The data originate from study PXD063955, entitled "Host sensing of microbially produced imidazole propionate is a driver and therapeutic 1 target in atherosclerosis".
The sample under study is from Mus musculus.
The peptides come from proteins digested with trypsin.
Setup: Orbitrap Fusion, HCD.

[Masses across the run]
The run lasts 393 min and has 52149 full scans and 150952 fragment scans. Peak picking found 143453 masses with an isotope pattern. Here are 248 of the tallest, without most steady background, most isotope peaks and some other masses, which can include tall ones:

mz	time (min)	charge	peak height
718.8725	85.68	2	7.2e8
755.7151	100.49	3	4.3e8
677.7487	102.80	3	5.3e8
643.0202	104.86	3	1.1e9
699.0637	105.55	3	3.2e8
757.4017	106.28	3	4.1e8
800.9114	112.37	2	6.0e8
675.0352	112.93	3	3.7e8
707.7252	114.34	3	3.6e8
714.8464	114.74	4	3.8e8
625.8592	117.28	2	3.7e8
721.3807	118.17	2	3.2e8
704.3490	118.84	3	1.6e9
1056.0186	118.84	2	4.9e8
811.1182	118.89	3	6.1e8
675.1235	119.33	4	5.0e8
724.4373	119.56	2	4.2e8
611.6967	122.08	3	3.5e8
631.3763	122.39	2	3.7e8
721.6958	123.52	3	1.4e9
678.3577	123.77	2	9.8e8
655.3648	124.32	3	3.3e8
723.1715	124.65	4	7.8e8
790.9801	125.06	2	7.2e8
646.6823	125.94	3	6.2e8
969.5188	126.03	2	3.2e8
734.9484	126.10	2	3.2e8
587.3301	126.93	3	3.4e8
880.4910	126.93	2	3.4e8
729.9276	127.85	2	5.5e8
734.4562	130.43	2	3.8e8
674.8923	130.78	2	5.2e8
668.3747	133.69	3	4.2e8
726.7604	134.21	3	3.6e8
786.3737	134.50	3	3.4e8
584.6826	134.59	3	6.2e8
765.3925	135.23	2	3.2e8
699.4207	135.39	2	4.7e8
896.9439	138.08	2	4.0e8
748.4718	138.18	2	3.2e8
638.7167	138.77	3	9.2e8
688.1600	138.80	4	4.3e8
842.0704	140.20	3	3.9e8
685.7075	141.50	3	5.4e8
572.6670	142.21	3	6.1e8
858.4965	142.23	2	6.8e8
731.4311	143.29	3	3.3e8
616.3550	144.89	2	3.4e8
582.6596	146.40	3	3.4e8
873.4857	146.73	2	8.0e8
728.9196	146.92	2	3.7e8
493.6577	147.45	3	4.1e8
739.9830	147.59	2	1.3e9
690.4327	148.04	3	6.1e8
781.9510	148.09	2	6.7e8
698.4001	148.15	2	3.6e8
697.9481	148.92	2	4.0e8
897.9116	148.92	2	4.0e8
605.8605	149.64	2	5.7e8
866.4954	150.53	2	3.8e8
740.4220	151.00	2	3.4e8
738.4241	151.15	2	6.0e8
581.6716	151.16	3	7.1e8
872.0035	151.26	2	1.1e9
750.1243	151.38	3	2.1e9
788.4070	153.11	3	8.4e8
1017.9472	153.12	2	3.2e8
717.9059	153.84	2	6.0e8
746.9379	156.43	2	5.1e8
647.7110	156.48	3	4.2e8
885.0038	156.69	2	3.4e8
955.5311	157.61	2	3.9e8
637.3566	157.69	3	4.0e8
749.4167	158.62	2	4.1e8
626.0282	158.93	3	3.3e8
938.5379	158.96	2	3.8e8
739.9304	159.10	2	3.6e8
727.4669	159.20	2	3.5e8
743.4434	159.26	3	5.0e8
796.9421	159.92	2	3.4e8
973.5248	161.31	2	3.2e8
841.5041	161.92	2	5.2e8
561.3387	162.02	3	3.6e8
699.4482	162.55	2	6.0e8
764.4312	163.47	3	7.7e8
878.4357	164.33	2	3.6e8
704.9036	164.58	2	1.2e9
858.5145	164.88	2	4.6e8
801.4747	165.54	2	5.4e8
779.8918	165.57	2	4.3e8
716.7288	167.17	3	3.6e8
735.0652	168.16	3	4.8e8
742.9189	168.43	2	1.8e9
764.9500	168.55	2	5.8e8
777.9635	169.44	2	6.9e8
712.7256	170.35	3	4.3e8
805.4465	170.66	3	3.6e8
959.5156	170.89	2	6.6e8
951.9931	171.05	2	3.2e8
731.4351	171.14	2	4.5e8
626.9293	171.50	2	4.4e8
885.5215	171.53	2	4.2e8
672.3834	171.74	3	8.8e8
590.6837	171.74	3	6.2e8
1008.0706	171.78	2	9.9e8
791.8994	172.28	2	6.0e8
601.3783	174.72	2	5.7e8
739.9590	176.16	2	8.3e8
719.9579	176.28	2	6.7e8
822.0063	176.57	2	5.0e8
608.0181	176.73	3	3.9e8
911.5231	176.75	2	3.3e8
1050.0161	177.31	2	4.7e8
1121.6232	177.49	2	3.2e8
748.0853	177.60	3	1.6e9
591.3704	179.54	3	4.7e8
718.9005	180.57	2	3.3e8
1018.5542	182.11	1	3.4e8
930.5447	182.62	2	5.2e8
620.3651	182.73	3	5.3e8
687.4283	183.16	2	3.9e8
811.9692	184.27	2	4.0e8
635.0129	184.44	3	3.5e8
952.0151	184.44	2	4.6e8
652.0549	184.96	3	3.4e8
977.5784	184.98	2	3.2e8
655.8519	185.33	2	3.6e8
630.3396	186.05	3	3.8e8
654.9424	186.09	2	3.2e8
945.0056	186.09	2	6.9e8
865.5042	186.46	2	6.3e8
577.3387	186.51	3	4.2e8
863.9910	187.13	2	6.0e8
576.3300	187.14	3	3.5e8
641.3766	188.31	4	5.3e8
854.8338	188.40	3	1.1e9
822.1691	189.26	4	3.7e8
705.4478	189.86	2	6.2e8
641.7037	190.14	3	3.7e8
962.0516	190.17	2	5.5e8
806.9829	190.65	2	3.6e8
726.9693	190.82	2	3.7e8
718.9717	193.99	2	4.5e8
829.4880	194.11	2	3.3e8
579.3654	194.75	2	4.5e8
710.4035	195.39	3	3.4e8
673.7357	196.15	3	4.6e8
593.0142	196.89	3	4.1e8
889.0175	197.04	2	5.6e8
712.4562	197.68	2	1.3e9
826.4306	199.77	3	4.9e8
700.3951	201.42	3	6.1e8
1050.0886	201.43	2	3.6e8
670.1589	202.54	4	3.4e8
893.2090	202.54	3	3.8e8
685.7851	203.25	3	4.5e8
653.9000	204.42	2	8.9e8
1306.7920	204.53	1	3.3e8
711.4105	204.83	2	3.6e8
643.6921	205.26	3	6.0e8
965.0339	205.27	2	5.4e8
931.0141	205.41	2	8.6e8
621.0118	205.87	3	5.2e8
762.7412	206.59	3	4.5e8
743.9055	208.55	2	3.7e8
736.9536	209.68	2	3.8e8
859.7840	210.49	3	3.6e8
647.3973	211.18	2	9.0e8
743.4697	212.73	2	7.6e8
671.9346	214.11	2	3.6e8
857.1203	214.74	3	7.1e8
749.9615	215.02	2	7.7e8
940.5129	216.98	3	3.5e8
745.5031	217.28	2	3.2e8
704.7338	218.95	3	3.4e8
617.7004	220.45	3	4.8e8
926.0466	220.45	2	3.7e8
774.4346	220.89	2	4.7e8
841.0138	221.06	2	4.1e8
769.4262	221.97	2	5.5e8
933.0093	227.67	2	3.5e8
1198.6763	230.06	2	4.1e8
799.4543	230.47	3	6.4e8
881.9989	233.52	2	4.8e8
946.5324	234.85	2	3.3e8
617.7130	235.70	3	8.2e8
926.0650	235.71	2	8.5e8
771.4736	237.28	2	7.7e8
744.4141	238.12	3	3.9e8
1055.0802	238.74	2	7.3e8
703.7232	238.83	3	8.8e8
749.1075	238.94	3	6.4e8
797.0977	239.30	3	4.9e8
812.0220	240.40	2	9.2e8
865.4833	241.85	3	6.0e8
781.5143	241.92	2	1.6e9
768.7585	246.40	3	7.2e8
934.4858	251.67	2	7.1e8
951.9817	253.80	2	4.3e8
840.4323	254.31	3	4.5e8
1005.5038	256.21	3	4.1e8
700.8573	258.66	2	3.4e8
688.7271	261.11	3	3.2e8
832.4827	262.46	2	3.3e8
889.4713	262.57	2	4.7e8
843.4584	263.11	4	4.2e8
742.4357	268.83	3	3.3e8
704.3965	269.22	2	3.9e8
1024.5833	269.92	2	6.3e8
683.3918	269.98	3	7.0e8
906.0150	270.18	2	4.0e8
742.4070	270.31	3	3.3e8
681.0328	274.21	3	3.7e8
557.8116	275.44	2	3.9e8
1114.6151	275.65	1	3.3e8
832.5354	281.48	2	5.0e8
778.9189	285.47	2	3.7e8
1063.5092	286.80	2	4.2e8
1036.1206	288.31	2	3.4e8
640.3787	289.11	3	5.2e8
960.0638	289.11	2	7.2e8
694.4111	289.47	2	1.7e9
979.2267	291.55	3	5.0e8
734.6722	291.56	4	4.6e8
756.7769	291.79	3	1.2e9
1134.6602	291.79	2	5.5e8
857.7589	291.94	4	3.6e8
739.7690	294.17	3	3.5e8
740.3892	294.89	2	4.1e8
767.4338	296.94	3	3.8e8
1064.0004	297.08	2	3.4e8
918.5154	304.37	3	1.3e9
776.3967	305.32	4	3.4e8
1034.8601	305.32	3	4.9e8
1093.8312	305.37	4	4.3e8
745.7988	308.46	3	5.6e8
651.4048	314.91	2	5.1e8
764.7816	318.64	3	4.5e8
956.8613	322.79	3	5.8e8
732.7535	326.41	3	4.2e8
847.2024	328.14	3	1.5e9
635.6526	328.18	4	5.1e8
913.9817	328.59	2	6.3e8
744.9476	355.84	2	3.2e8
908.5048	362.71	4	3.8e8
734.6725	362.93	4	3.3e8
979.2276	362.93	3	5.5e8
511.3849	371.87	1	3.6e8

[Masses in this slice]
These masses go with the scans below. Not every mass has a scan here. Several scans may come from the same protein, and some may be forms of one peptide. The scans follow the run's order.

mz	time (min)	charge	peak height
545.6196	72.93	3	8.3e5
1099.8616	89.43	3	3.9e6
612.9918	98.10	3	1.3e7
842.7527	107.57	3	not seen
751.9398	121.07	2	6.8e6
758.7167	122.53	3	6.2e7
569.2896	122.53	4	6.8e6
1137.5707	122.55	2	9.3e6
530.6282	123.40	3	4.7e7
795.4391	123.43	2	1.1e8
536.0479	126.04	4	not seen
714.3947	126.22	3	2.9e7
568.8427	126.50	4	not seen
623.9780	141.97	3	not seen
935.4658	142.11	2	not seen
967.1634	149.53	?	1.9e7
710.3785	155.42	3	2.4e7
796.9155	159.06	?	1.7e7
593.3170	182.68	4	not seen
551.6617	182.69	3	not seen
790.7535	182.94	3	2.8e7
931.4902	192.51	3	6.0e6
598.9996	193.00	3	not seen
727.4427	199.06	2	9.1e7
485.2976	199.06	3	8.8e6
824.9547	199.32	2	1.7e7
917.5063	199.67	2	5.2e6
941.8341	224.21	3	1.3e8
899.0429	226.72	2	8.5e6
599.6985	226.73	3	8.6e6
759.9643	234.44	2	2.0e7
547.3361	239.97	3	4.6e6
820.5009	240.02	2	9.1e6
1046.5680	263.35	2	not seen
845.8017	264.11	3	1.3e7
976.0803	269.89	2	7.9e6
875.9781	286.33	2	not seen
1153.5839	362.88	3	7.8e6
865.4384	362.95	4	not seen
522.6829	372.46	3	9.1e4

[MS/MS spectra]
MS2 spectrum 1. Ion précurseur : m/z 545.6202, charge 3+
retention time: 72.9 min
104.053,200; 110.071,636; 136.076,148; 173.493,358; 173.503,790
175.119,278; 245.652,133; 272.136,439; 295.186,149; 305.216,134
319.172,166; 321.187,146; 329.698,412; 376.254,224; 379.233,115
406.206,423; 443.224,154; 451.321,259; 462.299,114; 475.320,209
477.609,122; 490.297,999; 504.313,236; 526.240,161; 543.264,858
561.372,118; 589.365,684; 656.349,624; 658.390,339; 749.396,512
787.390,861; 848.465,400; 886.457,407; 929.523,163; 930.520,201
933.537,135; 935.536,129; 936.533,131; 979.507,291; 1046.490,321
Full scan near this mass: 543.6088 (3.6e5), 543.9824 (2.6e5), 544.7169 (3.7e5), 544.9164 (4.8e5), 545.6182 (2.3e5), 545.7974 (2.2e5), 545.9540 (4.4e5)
Suggested sequence: [TMTpro]-GQVC[Carbamidomethyl]VMIHSGSR (confidence 0.99)
Fragment ions: 175.119 is y1; 319.172 is y3; 406.206 is y4; 543.264 is y5; 272.136 is y5++; 656.349 is y6; 787.390 is y7; 886.457 is y8; 1046.490 is y9; 490.297 is b2; 589.365 is b3; 749.396 is b4; 848.465 is b5; 979.507 is b6; 526.240 is y5-NH3; 462.299 is a2; 561.372 is a3; 104.053 is immonium M; 110.071 is immonium H; 305.216 is cleaved tag

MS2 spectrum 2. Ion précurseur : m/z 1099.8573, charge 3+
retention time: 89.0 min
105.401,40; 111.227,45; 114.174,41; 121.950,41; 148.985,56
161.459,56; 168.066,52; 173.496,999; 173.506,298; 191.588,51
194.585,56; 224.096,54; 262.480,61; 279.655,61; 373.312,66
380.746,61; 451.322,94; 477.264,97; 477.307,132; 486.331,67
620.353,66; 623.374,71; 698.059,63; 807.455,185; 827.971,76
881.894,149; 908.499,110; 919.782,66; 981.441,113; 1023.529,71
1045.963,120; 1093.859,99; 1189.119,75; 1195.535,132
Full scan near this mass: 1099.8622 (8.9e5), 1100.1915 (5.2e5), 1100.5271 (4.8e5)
Suggested sequence: [TMTpro]-EEGGENRDQAQEDAQEIADTPSGDK[TMTpro] (confidence 0.90)
Fragment ions: 451.322 is y1; 623.374 is y3; 807.455 is y5; 908.499 is y6; 1023.529 is y7; 881.894 is b13++; 981.441 is b15++; 1045.963 is b16++; 1195.535 is b19++; 1093.859 is prec-H2O+++

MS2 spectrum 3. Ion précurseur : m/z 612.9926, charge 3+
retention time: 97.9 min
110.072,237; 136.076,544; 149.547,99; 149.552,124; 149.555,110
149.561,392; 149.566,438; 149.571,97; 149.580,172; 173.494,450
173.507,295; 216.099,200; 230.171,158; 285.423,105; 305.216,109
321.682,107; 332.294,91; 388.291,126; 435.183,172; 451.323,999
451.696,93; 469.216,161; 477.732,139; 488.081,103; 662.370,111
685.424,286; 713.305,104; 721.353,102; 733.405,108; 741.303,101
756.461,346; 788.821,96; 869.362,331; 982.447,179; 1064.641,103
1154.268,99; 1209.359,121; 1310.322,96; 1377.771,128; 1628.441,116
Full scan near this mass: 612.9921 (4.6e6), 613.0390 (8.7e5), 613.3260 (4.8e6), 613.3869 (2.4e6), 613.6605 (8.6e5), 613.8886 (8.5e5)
Suggested sequence: TNEQMHQLVAAYK[TMTpro] (confidence 0.99)
Fragment ions: 451.323 is y1; 685.424 is y3; 756.461 is y4; 216.099 is b2; 741.303 is b6; 869.362 is b7; 435.183 is b7++; 982.447 is b8; 713.305 is a6; 110.072 is immonium H; 136.076 is immonium Y; 305.216 is cleaved tag

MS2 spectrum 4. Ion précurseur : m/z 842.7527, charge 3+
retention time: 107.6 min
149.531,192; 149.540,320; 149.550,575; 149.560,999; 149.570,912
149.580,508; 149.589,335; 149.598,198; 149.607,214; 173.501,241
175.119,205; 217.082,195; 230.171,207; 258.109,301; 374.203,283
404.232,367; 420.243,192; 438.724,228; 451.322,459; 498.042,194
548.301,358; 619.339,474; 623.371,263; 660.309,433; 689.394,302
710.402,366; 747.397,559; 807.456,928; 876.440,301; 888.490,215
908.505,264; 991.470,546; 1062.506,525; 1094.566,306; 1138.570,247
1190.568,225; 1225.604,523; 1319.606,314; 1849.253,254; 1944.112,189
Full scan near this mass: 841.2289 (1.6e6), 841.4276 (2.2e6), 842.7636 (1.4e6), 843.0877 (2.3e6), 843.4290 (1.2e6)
Against scan 2, this peptide measures about 771.31 Da lighter. The peaks in common include scan 2's y1, y3, y5 and y6.
Suggested sequence: [TMTpro]-DQAQEDAQEIADTPSGDK[TMTpro] (confidence 0.99)
Fragment ions: 451.322 is y1; 623.371 is y3; 710.402 is y4; 807.456 is y5; 404.232 is y5++; 908.505 is y6; 1094.566 is y8; 420.243 is b1; 548.301 is b2; 619.339 is b3; 747.397 is b4; 876.440 is b5; 991.470 is b6; 1062.506 is b7; 1190.568 is b8; 1319.606 is b9; 217.082 is internal DT; 258.109 is internal QE

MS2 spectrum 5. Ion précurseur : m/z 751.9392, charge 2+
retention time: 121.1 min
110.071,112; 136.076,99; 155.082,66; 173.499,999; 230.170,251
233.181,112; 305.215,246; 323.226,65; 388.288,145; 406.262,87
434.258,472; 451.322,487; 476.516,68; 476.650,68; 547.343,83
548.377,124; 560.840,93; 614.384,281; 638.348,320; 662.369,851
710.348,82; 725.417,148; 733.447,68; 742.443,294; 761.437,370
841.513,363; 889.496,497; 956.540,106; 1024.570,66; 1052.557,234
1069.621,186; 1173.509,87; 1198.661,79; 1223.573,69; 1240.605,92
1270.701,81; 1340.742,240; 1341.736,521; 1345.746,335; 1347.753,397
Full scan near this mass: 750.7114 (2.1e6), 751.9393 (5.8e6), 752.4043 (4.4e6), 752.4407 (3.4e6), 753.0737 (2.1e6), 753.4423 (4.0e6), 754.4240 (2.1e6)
Suggested sequence: [TMTpro]-EIDVQYK[TMTpro] (confidence 0.99)
Fragment ions: 451.322 is y1; 614.384 is y2; 742.443 is y3; 841.513 is y4; 956.540 is y5; 1069.621 is y6; 434.258 is b1; 547.343 is b2; 662.369 is b3; 761.437 is b4; 889.496 is b5; 1052.557 is b6; 725.417 is y3-NH3; 406.262 is a1; 733.447 is a4; 1024.570 is a6; 136.076 is immonium Y; 305.215 is cleaved tag

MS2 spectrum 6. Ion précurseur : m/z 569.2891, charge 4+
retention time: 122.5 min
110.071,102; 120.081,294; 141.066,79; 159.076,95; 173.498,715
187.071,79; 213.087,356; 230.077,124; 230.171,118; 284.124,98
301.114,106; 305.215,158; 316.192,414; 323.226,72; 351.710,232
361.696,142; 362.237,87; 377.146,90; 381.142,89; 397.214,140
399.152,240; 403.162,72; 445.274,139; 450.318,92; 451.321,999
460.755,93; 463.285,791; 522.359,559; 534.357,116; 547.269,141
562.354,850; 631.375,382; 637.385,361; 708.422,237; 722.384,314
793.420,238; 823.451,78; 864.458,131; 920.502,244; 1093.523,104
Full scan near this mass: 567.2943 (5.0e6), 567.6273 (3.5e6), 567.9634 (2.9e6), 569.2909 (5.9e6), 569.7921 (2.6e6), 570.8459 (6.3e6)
Suggested sequence: [TMTpro]-GTVC[Carbamidomethyl]AANDFNPDADAK[TMTpro] (confidence 0.99)
Fragment ions: 451.321 is y1; 522.359 is y2; 637.385 is y3; 708.422 is y4; 823.451 is y5; 920.502 is y6; 460.755 is y6++; 362.237 is b1; 463.285 is b2; 562.354 is b3; 722.384 is b4; 793.420 is b5; 864.458 is b6; 1093.523 is b8; 445.274 is b2-H2O; 534.357 is a3; 159.076 is internal DA-CO; 187.071 is internal DA; 213.087 is internal PD; 230.077 is internal ND; 284.124 is internal PDA; 301.114 is internal AND; 377.146 is internal NDF; 399.152 is internal PDAD; 120.081 is immonium F; 305.215 is cleaved tag

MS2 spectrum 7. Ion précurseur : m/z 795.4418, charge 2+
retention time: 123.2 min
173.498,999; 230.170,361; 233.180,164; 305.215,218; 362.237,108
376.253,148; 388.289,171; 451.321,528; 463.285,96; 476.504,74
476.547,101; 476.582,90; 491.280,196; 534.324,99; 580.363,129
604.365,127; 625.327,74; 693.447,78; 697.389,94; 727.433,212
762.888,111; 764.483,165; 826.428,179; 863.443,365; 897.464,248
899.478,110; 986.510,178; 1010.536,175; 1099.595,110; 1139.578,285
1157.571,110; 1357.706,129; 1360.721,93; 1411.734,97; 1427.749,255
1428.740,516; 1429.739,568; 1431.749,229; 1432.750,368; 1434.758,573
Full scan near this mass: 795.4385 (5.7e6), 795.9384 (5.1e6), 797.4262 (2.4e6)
Suggested sequence: [TMTpro]-GELSGDFEK[TMTpro] (confidence 0.99)
Fragment ions: 451.321 is y1; 580.363 is y2; 727.433 is y3; 899.478 is y5; 986.510 is y6; 1099.595 is y7; 362.237 is b1; 491.280 is b2; 604.365 is b3; 863.443 is b6; 463.285 is a2; 305.215 is cleaved tag

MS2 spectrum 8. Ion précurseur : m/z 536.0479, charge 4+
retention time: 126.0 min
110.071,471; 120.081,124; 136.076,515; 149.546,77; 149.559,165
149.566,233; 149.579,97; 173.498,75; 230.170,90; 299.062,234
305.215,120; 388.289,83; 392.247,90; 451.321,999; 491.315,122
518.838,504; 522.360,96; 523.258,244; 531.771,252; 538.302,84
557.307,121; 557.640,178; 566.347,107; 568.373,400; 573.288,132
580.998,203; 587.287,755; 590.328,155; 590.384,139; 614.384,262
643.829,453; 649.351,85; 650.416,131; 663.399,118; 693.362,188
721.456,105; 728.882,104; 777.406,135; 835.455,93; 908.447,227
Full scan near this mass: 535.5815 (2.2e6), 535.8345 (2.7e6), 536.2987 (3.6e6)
Suggested sequence: [TMTpro]-TNEQMHQLVAAYK[TMTpro] (confidence 0.99)
Fragment ions: 451.321 is y1; 614.384 is y2; 649.351 is b3; 777.406 is b4; 908.447 is b5; 523.258 is b6++; 587.287 is b7++; 643.829 is b8++; 693.362 is b9++; 728.882 is b10++; 110.071 is immonium H; 136.076 is immonium Y; 305.215 is cleaved tag

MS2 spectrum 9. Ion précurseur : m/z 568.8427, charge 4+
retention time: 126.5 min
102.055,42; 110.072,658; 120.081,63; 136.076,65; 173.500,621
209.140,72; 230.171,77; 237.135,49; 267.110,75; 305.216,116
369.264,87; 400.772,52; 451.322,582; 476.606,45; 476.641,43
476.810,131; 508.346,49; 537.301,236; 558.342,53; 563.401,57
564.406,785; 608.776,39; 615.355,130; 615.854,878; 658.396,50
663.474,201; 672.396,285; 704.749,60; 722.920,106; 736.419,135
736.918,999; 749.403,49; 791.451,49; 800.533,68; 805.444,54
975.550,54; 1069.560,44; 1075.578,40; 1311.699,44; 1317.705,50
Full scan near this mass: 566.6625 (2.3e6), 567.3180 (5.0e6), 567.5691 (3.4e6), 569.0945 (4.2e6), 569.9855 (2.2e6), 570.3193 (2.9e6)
Suggested sequence: [TMTpro]-K[TMTpro]TNYDIEHVIK[TMTpro] (confidence 0.99)
Fragment ions: 451.322 is y1; 564.406 is y2; 663.474 is y3; 800.533 is y4; 400.772 is y4++; 369.264 is b1++; 476.810 is b3++; 558.342 is b4++; 615.854 is b5++; 672.396 is b6++; 736.918 is b7++; 805.444 is b8++; 537.301 is b8+++; 209.140 is internal HV-CO; 237.135 is internal HV; 267.110 is internal EH; 102.055 is immonium E; 110.072 is immonium H; 136.076 is immonium Y; 305.216 is cleaved tag

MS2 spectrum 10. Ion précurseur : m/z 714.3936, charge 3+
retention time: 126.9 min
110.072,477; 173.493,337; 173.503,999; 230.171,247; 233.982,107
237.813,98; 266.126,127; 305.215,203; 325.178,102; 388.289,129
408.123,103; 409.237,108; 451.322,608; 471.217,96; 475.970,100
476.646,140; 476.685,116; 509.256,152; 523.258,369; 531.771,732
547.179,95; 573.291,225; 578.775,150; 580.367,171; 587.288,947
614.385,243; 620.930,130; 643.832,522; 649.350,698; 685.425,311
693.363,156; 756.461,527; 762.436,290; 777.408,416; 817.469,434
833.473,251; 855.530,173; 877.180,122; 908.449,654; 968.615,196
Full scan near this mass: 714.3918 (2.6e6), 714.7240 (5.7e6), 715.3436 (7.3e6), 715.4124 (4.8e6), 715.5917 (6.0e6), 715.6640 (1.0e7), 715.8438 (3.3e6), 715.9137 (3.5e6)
The same neutral mass as scan 8, in a different charge state. Shared peaks include that scan's b4, b5, b6++, b7++, b8++, b9++, y1 and y2.
Suggested sequence: [TMTpro]-TNEQMHQLVAAYK[TMTpro] (confidence 0.99)
Fragment ions: 451.322 is y1; 614.385 is y2; 685.425 is y3; 756.461 is y4; 855.530 is y5; 968.615 is y6; 649.350 is b3; 777.408 is b4; 908.449 is b5; 523.258 is b6++; 587.288 is b7++; 643.832 is b8++; 693.363 is b9++; 578.775 is b7-NH3++; 266.126 is internal HQ; 110.072 is immonium H; 305.215 is cleaved tag

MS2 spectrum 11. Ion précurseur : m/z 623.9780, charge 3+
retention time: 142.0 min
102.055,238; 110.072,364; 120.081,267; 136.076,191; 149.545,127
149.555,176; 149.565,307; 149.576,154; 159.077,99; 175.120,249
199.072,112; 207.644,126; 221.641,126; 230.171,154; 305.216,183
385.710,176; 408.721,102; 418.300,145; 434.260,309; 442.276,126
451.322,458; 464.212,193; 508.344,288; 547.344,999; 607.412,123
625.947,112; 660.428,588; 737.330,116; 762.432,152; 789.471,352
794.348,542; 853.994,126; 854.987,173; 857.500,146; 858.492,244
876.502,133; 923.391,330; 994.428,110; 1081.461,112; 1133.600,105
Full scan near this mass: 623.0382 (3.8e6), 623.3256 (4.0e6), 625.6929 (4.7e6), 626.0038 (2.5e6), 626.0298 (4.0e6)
Suggested sequence: [TMTpro]-ELIESAEGIC[Carbamidomethyl]SSDR (confidence 0.99)
Fragment ions: 175.120 is y1; 464.212 is y4; 737.330 is y6; 794.348 is y7; 923.391 is y8; 994.428 is y9; 1081.461 is y10; 434.260 is b1; 547.344 is b2; 660.428 is b3; 789.471 is b4; 876.502 is b5; 1133.600 is b8; 858.492 is b5-H2O; 159.077 is internal SA; 102.055 is immonium E; 305.216 is cleaved tag

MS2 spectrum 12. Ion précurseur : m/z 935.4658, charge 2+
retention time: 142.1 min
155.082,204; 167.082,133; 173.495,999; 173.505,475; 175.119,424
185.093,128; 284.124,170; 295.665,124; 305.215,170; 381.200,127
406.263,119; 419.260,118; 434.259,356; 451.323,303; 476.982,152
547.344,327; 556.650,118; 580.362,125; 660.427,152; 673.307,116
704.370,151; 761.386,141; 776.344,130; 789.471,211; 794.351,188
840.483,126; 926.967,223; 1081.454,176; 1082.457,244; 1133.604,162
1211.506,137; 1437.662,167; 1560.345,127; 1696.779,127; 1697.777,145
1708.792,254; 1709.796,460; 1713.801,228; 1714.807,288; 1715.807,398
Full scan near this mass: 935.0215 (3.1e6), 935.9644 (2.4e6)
Same neutral mass as scan 11, in a different charge state and at about the same time. The peaks in common include scan 11's b1, b2, b3, b4, b8, y1, y7 and y10.
Suggested sequence: [TMTpro]-ELIESAEGIC[Carbamidomethyl]SSDR (confidence 0.99)
Fragment ions: 175.119 is y1; 794.351 is y7; 1081.454 is y10; 434.259 is b1; 547.344 is b2; 660.427 is b3; 789.471 is b4; 1133.604 is b8; 776.344 is y7-H2O; 406.263 is a1; 305.215 is cleaved tag

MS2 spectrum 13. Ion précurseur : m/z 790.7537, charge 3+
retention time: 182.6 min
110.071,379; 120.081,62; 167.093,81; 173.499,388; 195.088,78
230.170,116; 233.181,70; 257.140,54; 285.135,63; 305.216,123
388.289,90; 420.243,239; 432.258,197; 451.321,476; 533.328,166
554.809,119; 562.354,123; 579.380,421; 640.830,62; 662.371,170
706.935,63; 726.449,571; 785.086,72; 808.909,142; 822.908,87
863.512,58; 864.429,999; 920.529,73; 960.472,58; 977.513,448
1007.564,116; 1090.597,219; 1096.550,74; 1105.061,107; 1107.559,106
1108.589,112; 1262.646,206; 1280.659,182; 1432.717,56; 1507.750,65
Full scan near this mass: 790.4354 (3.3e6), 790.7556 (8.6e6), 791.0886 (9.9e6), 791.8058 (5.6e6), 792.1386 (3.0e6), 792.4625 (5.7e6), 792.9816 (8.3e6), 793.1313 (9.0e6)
Suggested sequence: [TMTpro]-DLESDIIGDTSGHFQK[TMTpro] (confidence 0.99)
Fragment ions: 451.321 is y1; 579.380 is y2; 726.449 is y3; 863.512 is y4; 432.258 is y4++; 920.529 is y5; 1007.564 is y6; 554.809 is y7++; 1280.659 is y9; 640.830 is y9++; 420.243 is b1; 533.328 is b2; 662.371 is b3; 864.429 is b5; 977.513 is b6; 1090.597 is b7; 1262.646 is b9; 1507.750 is b12; 822.908 is b13++; 960.472 is b15++; 562.354 is y2-NH3; 1432.717 is b11-H2O; 785.086 is prec-NH3+++; 167.093 is internal GH-CO; 195.088 is internal GH; 257.140 is internal HF-CO; 285.135 is internal HF; 110.071 is immonium H; 120.081 is immonium F; 305.216 is cleaved tag

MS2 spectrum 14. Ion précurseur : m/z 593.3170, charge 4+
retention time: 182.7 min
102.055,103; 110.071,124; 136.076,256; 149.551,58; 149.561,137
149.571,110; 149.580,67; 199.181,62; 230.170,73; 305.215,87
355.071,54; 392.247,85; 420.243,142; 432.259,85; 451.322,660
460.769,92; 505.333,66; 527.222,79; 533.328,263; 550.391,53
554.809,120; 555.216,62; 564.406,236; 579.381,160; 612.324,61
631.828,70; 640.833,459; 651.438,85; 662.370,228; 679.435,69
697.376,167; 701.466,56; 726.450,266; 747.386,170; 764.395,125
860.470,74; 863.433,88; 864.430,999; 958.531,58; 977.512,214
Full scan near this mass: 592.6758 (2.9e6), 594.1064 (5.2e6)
Same neutral mass as scan 13, in a different charge state and at about the same time. Recurring here: scan 13's b5, b6, y1, y2, y3, y4++, y7++ and y9++.
Suggested sequence: [TMTpro]-DLESDIIGDTSGHFQK[TMTpro] (confidence 0.99)
Fragment ions: 451.322 is y1; 579.381 is y2; 726.450 is y3; 432.259 is y4++; 460.769 is y5++; 554.809 is y7++; 612.324 is y8++; 640.833 is y9++; 697.376 is y10++; 420.243 is b1; 533.328 is b2; 662.370 is b3; 864.430 is b5; 977.512 is b6; 631.828 is y9-H2O++; 392.247 is a1; 505.333 is a2; 102.055 is immonium E; 110.071 is immonium H; 305.215 is cleaved tag

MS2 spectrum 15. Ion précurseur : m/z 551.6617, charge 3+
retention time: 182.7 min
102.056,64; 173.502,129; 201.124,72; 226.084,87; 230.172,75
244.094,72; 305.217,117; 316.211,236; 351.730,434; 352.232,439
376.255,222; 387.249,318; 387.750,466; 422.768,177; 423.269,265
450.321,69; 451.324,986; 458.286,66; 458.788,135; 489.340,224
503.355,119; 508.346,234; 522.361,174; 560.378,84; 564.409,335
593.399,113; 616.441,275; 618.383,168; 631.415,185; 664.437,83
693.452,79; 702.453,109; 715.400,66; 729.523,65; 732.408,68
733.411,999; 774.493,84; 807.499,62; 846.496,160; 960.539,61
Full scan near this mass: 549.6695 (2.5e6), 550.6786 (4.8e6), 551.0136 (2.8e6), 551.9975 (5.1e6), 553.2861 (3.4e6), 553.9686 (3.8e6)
Suggested sequence: [TMTpro]-ALEDINELK[TMTpro] (confidence 0.99)
Fragment ions: 451.324 is y1; 564.409 is y2; 693.452 is y3; 807.499 is y4; 376.255 is b1; 489.340 is b2; 618.383 is b3; 733.411 is b4; 846.496 is b5; 960.539 is b6; 715.400 is b4-H2O; 226.084 is internal NE-H2O; 244.094 is internal NE; 102.056 is immonium E; 305.217 is cleaved tag
Further peaks fit a co-eluting peptide: [TMTpro]-AAIAAAAAAAAAK[TMTpro] (3+), giving 522.361 is y2; 560.378 is b3; 593.399 is y3; 631.415 is b4; 664.437 is y4; 702.453 is b5

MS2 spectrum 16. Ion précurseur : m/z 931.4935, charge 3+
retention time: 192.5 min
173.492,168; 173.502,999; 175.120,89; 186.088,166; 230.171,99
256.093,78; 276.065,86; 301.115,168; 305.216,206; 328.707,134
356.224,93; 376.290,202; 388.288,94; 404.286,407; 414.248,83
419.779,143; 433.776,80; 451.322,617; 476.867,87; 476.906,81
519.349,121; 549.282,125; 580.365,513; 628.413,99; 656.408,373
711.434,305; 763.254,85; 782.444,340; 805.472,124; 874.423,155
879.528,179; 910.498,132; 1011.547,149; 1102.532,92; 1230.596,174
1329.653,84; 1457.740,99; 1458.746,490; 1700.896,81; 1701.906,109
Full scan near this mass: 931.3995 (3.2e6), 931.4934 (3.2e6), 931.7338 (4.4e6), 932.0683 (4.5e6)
Suggested sequence: [TMTpro]-TLHPLLEDGC[Carbamidomethyl]IEDDPAPYK[TMTpro] picked at isotope +1 (confidence 0.70)
Fragment ions: 451.322 is y1; 711.434 is y3; 356.224 is y3++; 879.528 is y5; 519.349 is b2; 656.408 is b3; 328.707 is b3++; 433.776 is b5++; 628.413 is a3; 305.216 is cleaved tag

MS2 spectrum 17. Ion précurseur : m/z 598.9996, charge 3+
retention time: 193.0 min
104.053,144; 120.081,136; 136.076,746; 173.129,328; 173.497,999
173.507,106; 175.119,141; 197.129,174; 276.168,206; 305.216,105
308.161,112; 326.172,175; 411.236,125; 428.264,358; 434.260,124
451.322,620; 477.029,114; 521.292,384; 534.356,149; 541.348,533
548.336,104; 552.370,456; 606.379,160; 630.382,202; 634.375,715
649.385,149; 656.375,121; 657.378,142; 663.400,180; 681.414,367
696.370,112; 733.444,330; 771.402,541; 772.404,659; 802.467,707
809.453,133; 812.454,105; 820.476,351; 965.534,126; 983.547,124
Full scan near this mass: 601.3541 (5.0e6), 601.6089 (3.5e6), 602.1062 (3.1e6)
Suggested sequence: [TMTpro]-DTLVSYMETK[TMTpro] (confidence 0.99)
Fragment ions: 451.322 is y1; 552.370 is y2; 681.414 is y3; 812.454 is y4; 521.292 is b2; 634.375 is b3; 733.444 is b4; 820.476 is b5; 983.547 is b6; 534.356 is y2-H2O; 663.400 is y3-H2O; 802.467 is b5-H2O; 965.534 is b6-H2O; 606.379 is a3; 104.053 is immonium M; 136.076 is immonium Y; 305.216 is cleaved tag

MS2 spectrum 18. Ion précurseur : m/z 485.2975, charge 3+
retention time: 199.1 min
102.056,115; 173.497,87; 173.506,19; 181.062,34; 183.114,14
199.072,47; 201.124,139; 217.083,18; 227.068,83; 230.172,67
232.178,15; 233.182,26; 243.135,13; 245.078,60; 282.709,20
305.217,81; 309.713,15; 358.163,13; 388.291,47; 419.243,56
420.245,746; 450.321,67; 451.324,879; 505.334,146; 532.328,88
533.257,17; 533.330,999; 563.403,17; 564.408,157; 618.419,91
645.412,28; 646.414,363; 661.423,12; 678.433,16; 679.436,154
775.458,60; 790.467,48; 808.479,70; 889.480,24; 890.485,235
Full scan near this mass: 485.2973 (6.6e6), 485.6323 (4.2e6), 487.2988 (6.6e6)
Suggested sequence: [TMTpro]-DLIEDLK[TMTpro] (confidence 0.99)
Fragment ions: 451.324 is y1; 564.408 is y2; 282.709 is y2++; 679.436 is y3; 808.479 is y4; 420.245 is b1; 533.330 is b2; 646.414 is b3; 775.458 is b4; 890.485 is b5; 661.423 is y3-H2O; 790.467 is y4-H2O; 505.334 is a2; 618.419 is a3; 217.083 is internal ED-CO; 227.068 is internal ED-H2O; 243.135 is internal IE; 245.078 is internal ED; 358.163 is internal IED; 102.056 is immonium E; 305.217 is cleaved tag

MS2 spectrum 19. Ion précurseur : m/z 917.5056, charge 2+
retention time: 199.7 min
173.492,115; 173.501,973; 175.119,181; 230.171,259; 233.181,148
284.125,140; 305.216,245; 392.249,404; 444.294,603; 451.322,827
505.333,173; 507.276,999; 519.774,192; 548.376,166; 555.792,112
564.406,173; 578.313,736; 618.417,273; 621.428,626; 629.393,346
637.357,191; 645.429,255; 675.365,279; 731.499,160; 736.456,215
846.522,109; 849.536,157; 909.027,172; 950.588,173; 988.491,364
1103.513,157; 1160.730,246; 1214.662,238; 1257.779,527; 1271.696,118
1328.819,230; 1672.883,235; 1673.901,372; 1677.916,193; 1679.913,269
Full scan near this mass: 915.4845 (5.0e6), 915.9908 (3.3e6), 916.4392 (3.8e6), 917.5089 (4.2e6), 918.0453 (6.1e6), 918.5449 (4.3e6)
Suggested sequence: [TMTpro]-SILLDC[Carbamidomethyl]ATPDAVVR (confidence 0.99)
Fragment ions: 175.119 is y1; 444.294 is y4; 988.491 is y9; 1103.513 is y10; 392.249 is b1; 505.333 is b2; 618.417 is b3; 731.499 is b4; 846.522 is b5; 305.216 is cleaved tag

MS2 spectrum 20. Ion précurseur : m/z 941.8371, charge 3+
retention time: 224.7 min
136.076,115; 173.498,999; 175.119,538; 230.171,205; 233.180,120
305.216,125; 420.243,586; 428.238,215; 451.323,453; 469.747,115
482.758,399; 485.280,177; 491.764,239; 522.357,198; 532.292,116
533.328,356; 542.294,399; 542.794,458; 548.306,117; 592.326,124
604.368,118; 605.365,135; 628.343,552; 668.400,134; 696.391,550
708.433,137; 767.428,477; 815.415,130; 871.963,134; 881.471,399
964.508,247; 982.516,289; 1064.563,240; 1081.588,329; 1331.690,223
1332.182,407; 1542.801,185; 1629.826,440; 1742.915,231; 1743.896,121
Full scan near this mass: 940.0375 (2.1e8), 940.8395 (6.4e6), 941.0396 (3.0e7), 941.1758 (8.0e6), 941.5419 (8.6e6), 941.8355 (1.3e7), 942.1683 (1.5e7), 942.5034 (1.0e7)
Suggested sequence: not identified

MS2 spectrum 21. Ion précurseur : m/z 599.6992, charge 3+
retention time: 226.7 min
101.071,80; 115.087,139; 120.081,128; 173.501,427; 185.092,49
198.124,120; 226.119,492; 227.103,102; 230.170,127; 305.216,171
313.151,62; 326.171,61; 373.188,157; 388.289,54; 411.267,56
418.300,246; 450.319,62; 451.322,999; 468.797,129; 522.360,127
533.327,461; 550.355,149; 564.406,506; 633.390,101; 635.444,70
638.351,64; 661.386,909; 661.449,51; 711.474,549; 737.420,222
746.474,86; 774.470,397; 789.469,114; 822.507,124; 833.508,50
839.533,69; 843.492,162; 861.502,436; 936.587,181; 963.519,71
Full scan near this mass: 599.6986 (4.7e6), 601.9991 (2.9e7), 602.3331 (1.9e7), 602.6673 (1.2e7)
Suggested sequence: [TMTpro]-LDQISPQFIK[TMTpro] (confidence 0.99)
Fragment ions: 451.322 is y1; 564.406 is y2; 711.474 is y3; 839.533 is y4; 936.587 is y5; 468.797 is y5++; 418.300 is b1; 533.327 is b2; 661.386 is b3; 774.470 is b4; 861.502 is b5; 822.507 is y4-NH3; 843.492 is b5-H2O; 633.390 is a3; 746.474 is a4; 833.508 is a5; 185.092 is internal SP; 198.124 is internal PQ-CO; 226.119 is internal PQ; 313.151 is internal SPQ; 373.188 is internal PQF; 101.071 is immonium Q; 120.081 is immonium F; 305.216 is cleaved tag

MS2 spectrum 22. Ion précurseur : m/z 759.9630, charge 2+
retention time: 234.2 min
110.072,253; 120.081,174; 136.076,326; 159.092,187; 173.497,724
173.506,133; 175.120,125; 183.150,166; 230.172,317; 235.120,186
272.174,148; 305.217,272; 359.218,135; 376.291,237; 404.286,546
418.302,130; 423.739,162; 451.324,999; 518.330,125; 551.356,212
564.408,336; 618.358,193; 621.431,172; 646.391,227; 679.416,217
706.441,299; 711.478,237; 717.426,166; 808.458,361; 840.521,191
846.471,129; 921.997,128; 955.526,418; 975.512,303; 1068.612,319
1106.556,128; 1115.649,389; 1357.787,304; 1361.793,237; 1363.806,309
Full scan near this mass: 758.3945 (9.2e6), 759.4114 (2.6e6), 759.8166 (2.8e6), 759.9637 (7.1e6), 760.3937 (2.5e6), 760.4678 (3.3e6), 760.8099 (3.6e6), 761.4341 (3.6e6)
Suggested sequence: [TMTpro]-VFQEFIK[TMTpro] (confidence 0.99)
Fragment ions: 451.324 is y1; 564.408 is y2; 711.478 is y3; 840.521 is y4; 1115.649 is y6; 404.286 is b1; 551.356 is b2; 679.416 is b3; 808.458 is b4; 955.526 is b5; 1068.612 is b6; 376.291 is a1; 120.081 is immonium F; 305.217 is cleaved tag

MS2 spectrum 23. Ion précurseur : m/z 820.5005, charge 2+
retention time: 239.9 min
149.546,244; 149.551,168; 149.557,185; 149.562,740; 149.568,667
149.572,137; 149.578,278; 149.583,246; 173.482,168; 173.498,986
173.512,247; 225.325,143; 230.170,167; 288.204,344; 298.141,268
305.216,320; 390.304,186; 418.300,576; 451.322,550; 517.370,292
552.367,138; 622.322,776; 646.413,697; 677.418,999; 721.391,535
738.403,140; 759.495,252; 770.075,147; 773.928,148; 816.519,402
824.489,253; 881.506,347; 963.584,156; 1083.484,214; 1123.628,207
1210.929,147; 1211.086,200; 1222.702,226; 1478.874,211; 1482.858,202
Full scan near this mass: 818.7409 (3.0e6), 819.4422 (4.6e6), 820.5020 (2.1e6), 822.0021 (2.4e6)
Suggested sequence: [TMTpro]-LVEIGFPEK[TMTpro] (confidence 0.99)
Fragment ions: 451.322 is y1; 677.418 is y3; 824.489 is y4; 881.506 is y5; 1123.628 is y7; 1222.702 is y8; 418.300 is b1; 517.370 is b2; 646.413 is b3; 759.495 is b4; 816.519 is b5; 963.584 is b6; 390.304 is a1; 305.216 is cleaved tag

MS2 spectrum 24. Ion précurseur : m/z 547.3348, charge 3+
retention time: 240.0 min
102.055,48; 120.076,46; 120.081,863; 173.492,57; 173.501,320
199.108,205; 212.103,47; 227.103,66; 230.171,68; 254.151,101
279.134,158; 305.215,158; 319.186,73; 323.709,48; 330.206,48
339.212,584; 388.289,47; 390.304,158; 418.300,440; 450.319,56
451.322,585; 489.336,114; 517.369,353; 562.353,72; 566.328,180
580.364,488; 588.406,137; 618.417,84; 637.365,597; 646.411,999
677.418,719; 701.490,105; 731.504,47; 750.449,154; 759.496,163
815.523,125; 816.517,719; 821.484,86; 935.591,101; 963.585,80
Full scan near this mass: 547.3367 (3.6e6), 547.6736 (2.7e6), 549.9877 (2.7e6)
Same neutral mass as scan 23, at another charge and at about the same time. The peaks in common include that scan's b1, b2, b3, b4, b5, b6, y1 and y3.
Suggested sequence: [TMTpro]-LVEIGFPEK[TMTpro] (confidence 0.99)
Fragment ions: 451.322 is y1; 580.364 is y2; 677.418 is y3; 339.212 is y3++; 418.300 is b1; 517.369 is b2; 646.411 is b3; 759.496 is b4; 816.517 is b5; 963.585 is b6; 562.353 is y2-H2O; 330.206 is y3-H2O++; 390.304 is a1; 618.417 is a3; 731.504 is a4; 935.591 is a6; 199.108 is internal PE-CO; 227.103 is internal PE; 102.055 is immonium E; 120.081 is immonium F; 305.215 is cleaved tag

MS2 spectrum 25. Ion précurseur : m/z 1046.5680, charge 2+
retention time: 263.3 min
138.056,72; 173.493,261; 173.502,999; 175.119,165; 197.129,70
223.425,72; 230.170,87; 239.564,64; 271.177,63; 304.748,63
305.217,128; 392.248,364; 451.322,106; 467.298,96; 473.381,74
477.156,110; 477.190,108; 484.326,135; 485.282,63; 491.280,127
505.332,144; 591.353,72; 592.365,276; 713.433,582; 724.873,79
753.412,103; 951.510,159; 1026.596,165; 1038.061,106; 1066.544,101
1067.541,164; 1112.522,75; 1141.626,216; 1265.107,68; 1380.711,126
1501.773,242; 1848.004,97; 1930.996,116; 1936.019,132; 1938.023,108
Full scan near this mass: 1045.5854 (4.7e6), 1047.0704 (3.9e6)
Suggested sequence: [TMTpro]-SLSPFDDVVDQTPVIR (confidence 0.99)
Fragment ions: 175.119 is y1; 484.326 is y4; 713.433 is y6; 1026.596 is y9; 1141.626 is y10; 392.248 is b1; 505.332 is b2; 592.365 is b3; 951.510 is b6; 1066.544 is b7; 271.177 is y2-NH3; 467.298 is y4-NH3; 1038.061 is prec-NH3++; 197.129 is internal PV; 305.217 is cleaved tag

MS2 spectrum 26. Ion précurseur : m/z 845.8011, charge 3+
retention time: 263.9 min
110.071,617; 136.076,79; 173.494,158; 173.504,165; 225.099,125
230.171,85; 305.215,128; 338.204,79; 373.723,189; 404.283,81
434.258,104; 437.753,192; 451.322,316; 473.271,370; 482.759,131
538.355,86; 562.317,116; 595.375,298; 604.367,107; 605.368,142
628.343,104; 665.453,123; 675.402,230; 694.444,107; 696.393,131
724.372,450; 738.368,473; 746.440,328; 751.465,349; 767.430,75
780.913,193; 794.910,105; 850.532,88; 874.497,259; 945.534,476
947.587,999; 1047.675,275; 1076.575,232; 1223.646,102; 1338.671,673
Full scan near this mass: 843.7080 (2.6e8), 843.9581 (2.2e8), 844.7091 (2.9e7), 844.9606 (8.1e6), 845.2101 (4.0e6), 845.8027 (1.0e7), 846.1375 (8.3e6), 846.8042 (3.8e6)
Suggested sequence: [TMTpro]-EQLAQAMFDHIPVGVGSK[TMTpro] (confidence 0.99)
Fragment ions: 451.322 is y1; 538.355 is y2; 595.375 is y3; 694.444 is y4; 751.465 is y5; 850.532 is y6; 947.587 is y7; 434.258 is b1; 562.317 is b2; 675.402 is b3; 746.440 is b4; 874.497 is b5; 945.534 is b6; 1076.575 is b7; 1223.646 is b8; 1338.671 is b9; 738.368 is b10++; 794.910 is b11++; 110.071 is immonium H; 305.215 is cleaved tag

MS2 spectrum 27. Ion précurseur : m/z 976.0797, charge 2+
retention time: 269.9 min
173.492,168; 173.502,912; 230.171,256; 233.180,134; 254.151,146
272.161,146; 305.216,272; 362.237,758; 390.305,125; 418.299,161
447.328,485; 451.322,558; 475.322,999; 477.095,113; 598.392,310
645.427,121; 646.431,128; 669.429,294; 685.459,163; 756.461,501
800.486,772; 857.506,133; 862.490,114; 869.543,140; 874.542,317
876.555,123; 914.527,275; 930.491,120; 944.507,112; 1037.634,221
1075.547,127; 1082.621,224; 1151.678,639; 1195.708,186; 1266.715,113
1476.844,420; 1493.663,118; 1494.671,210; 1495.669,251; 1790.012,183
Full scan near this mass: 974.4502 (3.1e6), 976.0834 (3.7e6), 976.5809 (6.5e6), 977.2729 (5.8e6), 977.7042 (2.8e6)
Suggested sequence: [TMTpro]-GLPLDGGPALSAFK[TMTpro] (confidence 0.99)
Fragment ions: 451.322 is y1; 598.392 is y2; 669.429 is y3; 756.461 is y4; 869.543 is y5; 1037.634 is y7; 1151.678 is y9; 1266.715 is y10; 1476.844 is y12; 362.237 is b1; 475.322 is b2; 685.459 is b4; 800.486 is b5; 857.506 is b6; 914.527 is b7; 1082.621 is b9; 1195.708 is b10; 447.328 is a2; 254.151 is internal ALS-H2O; 272.161 is internal ALS; 305.216 is cleaved tag

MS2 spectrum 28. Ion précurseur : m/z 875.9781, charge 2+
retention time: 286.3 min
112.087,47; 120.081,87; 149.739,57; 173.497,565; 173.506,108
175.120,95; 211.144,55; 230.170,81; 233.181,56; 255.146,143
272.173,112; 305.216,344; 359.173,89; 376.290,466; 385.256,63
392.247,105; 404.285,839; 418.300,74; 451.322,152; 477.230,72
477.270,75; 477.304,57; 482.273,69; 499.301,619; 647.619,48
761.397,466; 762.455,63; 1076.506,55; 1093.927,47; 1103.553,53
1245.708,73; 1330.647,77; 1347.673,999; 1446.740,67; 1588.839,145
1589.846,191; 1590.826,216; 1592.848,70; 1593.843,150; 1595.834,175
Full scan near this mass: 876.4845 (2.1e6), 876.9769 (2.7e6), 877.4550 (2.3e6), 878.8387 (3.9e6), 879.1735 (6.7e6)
Suggested sequence: [TMTpro]-VPFNIDFDNLPR (confidence 0.99)
Fragment ions: 175.120 is y1; 272.173 is y2; 385.256 is y3; 499.301 is y4; 761.397 is y6; 1103.553 is y9; 1347.673 is y11; 404.285 is b1; 762.455 is b4; 255.146 is y2-NH3; 482.273 is y4-NH3; 1330.647 is y11-NH3; 376.290 is a1; 211.144 is internal LP; 359.173 is internal PFN; 112.087 is immonium R-NH3; 120.081 is immonium F; 305.216 is cleaved tag

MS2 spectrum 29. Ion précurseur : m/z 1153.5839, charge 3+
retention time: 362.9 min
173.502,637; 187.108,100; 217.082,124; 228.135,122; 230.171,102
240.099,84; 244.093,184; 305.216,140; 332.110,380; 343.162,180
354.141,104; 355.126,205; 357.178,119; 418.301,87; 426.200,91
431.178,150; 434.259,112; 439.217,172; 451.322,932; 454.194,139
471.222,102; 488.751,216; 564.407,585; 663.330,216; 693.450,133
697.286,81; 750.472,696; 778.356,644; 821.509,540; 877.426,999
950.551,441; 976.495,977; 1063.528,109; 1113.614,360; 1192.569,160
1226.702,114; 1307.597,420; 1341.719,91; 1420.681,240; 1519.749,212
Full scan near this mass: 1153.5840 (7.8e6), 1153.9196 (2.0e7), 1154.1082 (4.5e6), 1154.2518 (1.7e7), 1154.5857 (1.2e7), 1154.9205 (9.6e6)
Suggested sequence: [TMTpro]-ENDDVVSEDLVQQDVQDLYEAGELK[TMTpro] (confidence 0.99)
Fragment ions: 451.322 is y1; 564.407 is y2; 693.450 is y3; 750.472 is y4; 821.509 is y5; 950.551 is y6; 1113.614 is y7; 1226.702 is y8; 1341.719 is y9; 434.259 is b1; 663.330 is b3; 778.356 is b4; 877.426 is b5; 976.495 is b6; 1063.528 is b7; 1192.569 is b8; 1307.597 is b9; 1420.681 is b10; 1519.749 is b11; 187.108 is internal VS; 217.082 is internal SE; 228.135 is internal VQ; 244.093 is internal QD; 332.110 is internal SED; 343.162 is internal QDV; 357.178 is internal QDL; 431.178 is internal VSED; 471.222 is internal VQQD; 305.216 is cleaved tag

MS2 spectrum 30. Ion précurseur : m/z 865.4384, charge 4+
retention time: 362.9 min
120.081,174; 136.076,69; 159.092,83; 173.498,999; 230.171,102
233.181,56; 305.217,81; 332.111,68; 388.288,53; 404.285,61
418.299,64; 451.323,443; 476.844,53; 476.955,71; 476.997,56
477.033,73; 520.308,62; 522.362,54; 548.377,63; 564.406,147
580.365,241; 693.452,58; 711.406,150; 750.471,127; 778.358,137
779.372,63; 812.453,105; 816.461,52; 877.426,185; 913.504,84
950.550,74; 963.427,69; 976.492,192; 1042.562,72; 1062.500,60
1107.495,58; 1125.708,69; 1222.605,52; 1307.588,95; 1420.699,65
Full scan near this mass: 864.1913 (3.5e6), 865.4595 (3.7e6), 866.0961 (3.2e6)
Same neutral mass as scan 29, in a different charge state and at about the same time. The peaks in common include scan 29's b6, b9, b10, y1, y2, y3, y4 and y6.
Suggested sequence: [TMTpro]-ENDDVVSEDLVQQDVQDLYEAGELK[TMTpro] (confidence 0.90)
Fragment ions: 451.323 is y1; 564.406 is y2; 693.452 is y3; 750.471 is y4; 950.550 is y6; 778.358 is b4; 877.426 is b5; 976.492 is b6; 1307.588 is b9; 1420.699 is b10; 520.308 is a2; 332.111 is internal SED; 136.076 is immonium Y; 305.217 is cleaved tag

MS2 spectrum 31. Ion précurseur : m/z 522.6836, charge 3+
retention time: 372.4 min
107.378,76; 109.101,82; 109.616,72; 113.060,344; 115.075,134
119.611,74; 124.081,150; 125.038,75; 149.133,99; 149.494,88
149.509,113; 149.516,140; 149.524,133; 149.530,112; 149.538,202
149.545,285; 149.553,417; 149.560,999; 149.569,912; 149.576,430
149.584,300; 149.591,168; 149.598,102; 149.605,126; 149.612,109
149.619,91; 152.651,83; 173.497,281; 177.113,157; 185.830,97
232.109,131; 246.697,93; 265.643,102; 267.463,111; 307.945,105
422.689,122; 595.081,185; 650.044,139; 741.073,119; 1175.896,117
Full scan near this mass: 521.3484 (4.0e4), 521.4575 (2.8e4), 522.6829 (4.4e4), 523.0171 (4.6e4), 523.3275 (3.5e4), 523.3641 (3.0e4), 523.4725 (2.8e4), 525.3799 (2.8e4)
Suggested sequence: no peptide assigned

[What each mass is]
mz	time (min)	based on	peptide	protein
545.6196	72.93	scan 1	[TMTpro]-GQVC[Carbamidomethyl]VMIHSGSR	Rtcb
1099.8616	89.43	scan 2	[TMTpro]-EEGGENRDQAQEDAQEIADTPSGDK[TMTpro]	a variant or close relative of Anxa6
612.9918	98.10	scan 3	TNEQMHQLVAAYK[TMTpro]	Anxa6
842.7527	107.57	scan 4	[TMTpro]-DQAQEDAQEIADTPSGDK[TMTpro]	a variant or close relative of Anxa6
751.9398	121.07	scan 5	[TMTpro]-EIDVQYK[TMTpro]	Rnf213
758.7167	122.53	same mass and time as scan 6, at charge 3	[TMTpro]-GTVC[Carbamidomethyl]AANDFNPDADAK[TMTpro]	Anxa6
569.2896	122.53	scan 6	[TMTpro]-GTVC[Carbamidomethyl]AANDFNPDADAK[TMTpro]	Anxa6
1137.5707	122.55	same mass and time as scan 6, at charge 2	[TMTpro]-GTVC[Carbamidomethyl]AANDFNPDADAK[TMTpro]	Anxa6
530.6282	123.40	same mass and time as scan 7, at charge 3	[TMTpro]-GELSGDFEK[TMTpro]	Anxa6
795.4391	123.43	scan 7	[TMTpro]-GELSGDFEK[TMTpro]	Anxa6
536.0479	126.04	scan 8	[TMTpro]-TNEQMHQLVAAYK[TMTpro]	Anxa6
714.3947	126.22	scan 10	[TMTpro]-TNEQMHQLVAAYK[TMTpro]	Anxa6
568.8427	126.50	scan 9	[TMTpro]-K[TMTpro]TNYDIEHVIK[TMTpro]	Anxa6
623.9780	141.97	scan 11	[TMTpro]-ELIESAEGIC[Carbamidomethyl]SSDR	Rnf213
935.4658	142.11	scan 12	[TMTpro]-ELIESAEGIC[Carbamidomethyl]SSDR	Rnf213
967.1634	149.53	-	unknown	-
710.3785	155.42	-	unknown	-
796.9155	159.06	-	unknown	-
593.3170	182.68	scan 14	[TMTpro]-DLESDIIGDTSGHFQK[TMTpro]	Anxa6
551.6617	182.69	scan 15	[TMTpro]-ALEDINELK[TMTpro]	Rnf213
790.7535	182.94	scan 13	[TMTpro]-DLESDIIGDTSGHFQK[TMTpro]	Anxa6
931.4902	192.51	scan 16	[TMTpro]-TLHPLLEDGC[Carbamidomethyl]IEDDPAPYK[TMTpro] picked at isotope +1 (uncertain)	Rnf213, if the peptide is right
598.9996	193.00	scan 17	[TMTpro]-DTLVSYMETK[TMTpro]	Rnf213
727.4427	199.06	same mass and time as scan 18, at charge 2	[TMTpro]-DLIEDLK[TMTpro]	Anxa6 (or a close relative)
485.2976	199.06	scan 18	[TMTpro]-DLIEDLK[TMTpro]	Anxa6 (or a close relative)
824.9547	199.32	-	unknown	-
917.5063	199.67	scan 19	[TMTpro]-SILLDC[Carbamidomethyl]ATPDAVVR	Rnf213
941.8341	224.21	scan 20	unknown	-
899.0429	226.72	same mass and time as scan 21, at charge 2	[TMTpro]-LDQISPQFIK[TMTpro]	Rnf213
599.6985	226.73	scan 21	[TMTpro]-LDQISPQFIK[TMTpro]	Rnf213
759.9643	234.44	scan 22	[TMTpro]-VFQEFIK[TMTpro]	Anxa6
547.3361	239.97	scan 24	[TMTpro]-LVEIGFPEK[TMTpro]	Rnf213
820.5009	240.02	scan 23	[TMTpro]-LVEIGFPEK[TMTpro]	Rnf213
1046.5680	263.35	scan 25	[TMTpro]-SLSPFDDVVDQTPVIR	Rnf213
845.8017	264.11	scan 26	[TMTpro]-EQLAQAMFDHIPVGVGSK[TMTpro]	Rtcb
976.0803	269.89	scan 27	[TMTpro]-GLPLDGGPALSAFK[TMTpro]	Rnf213
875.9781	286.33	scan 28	[TMTpro]-VPFNIDFDNLPR	Rnf213
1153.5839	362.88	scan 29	[TMTpro]-ENDDVVSEDLVQQDVQDLYEAGELK[TMTpro]	Anxa6
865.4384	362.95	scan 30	[TMTpro]-ENDDVVSEDLVQQDVQDLYEAGELK[TMTpro]	Anxa6
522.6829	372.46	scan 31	unknown	-

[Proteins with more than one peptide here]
- Scans 1 and 26: 2 peptides of RNA-splicing ligase RtcB homolog (Rtcb, Q99LF4). These scans cover residues 141-158 and 252-263 of its 505 residues.
- Scans 2, 3, 4, 6, 7, 8, 9, 10, 13, 14, 18, 22, 29 and 30: 10 peptides of Annexin A6 (Anxa6, P14824) or of its close relatives.
- Scans 5, 11, 12, 15, 17, 19, 21, 23, 24, 25, 27 and 28: 10 peptides of E3 ubiquitin-protein ligase RNF213 (Rnf213, E9Q555). These scans cover residues 203-216, 915-923, 1356-1365, 1397-1405, 2320-2331, 2870-2883, 3215-3228, 4066-4081, 5043-5049 and 5101-5110 of its 5148 residues. Scan 16 may belong here too.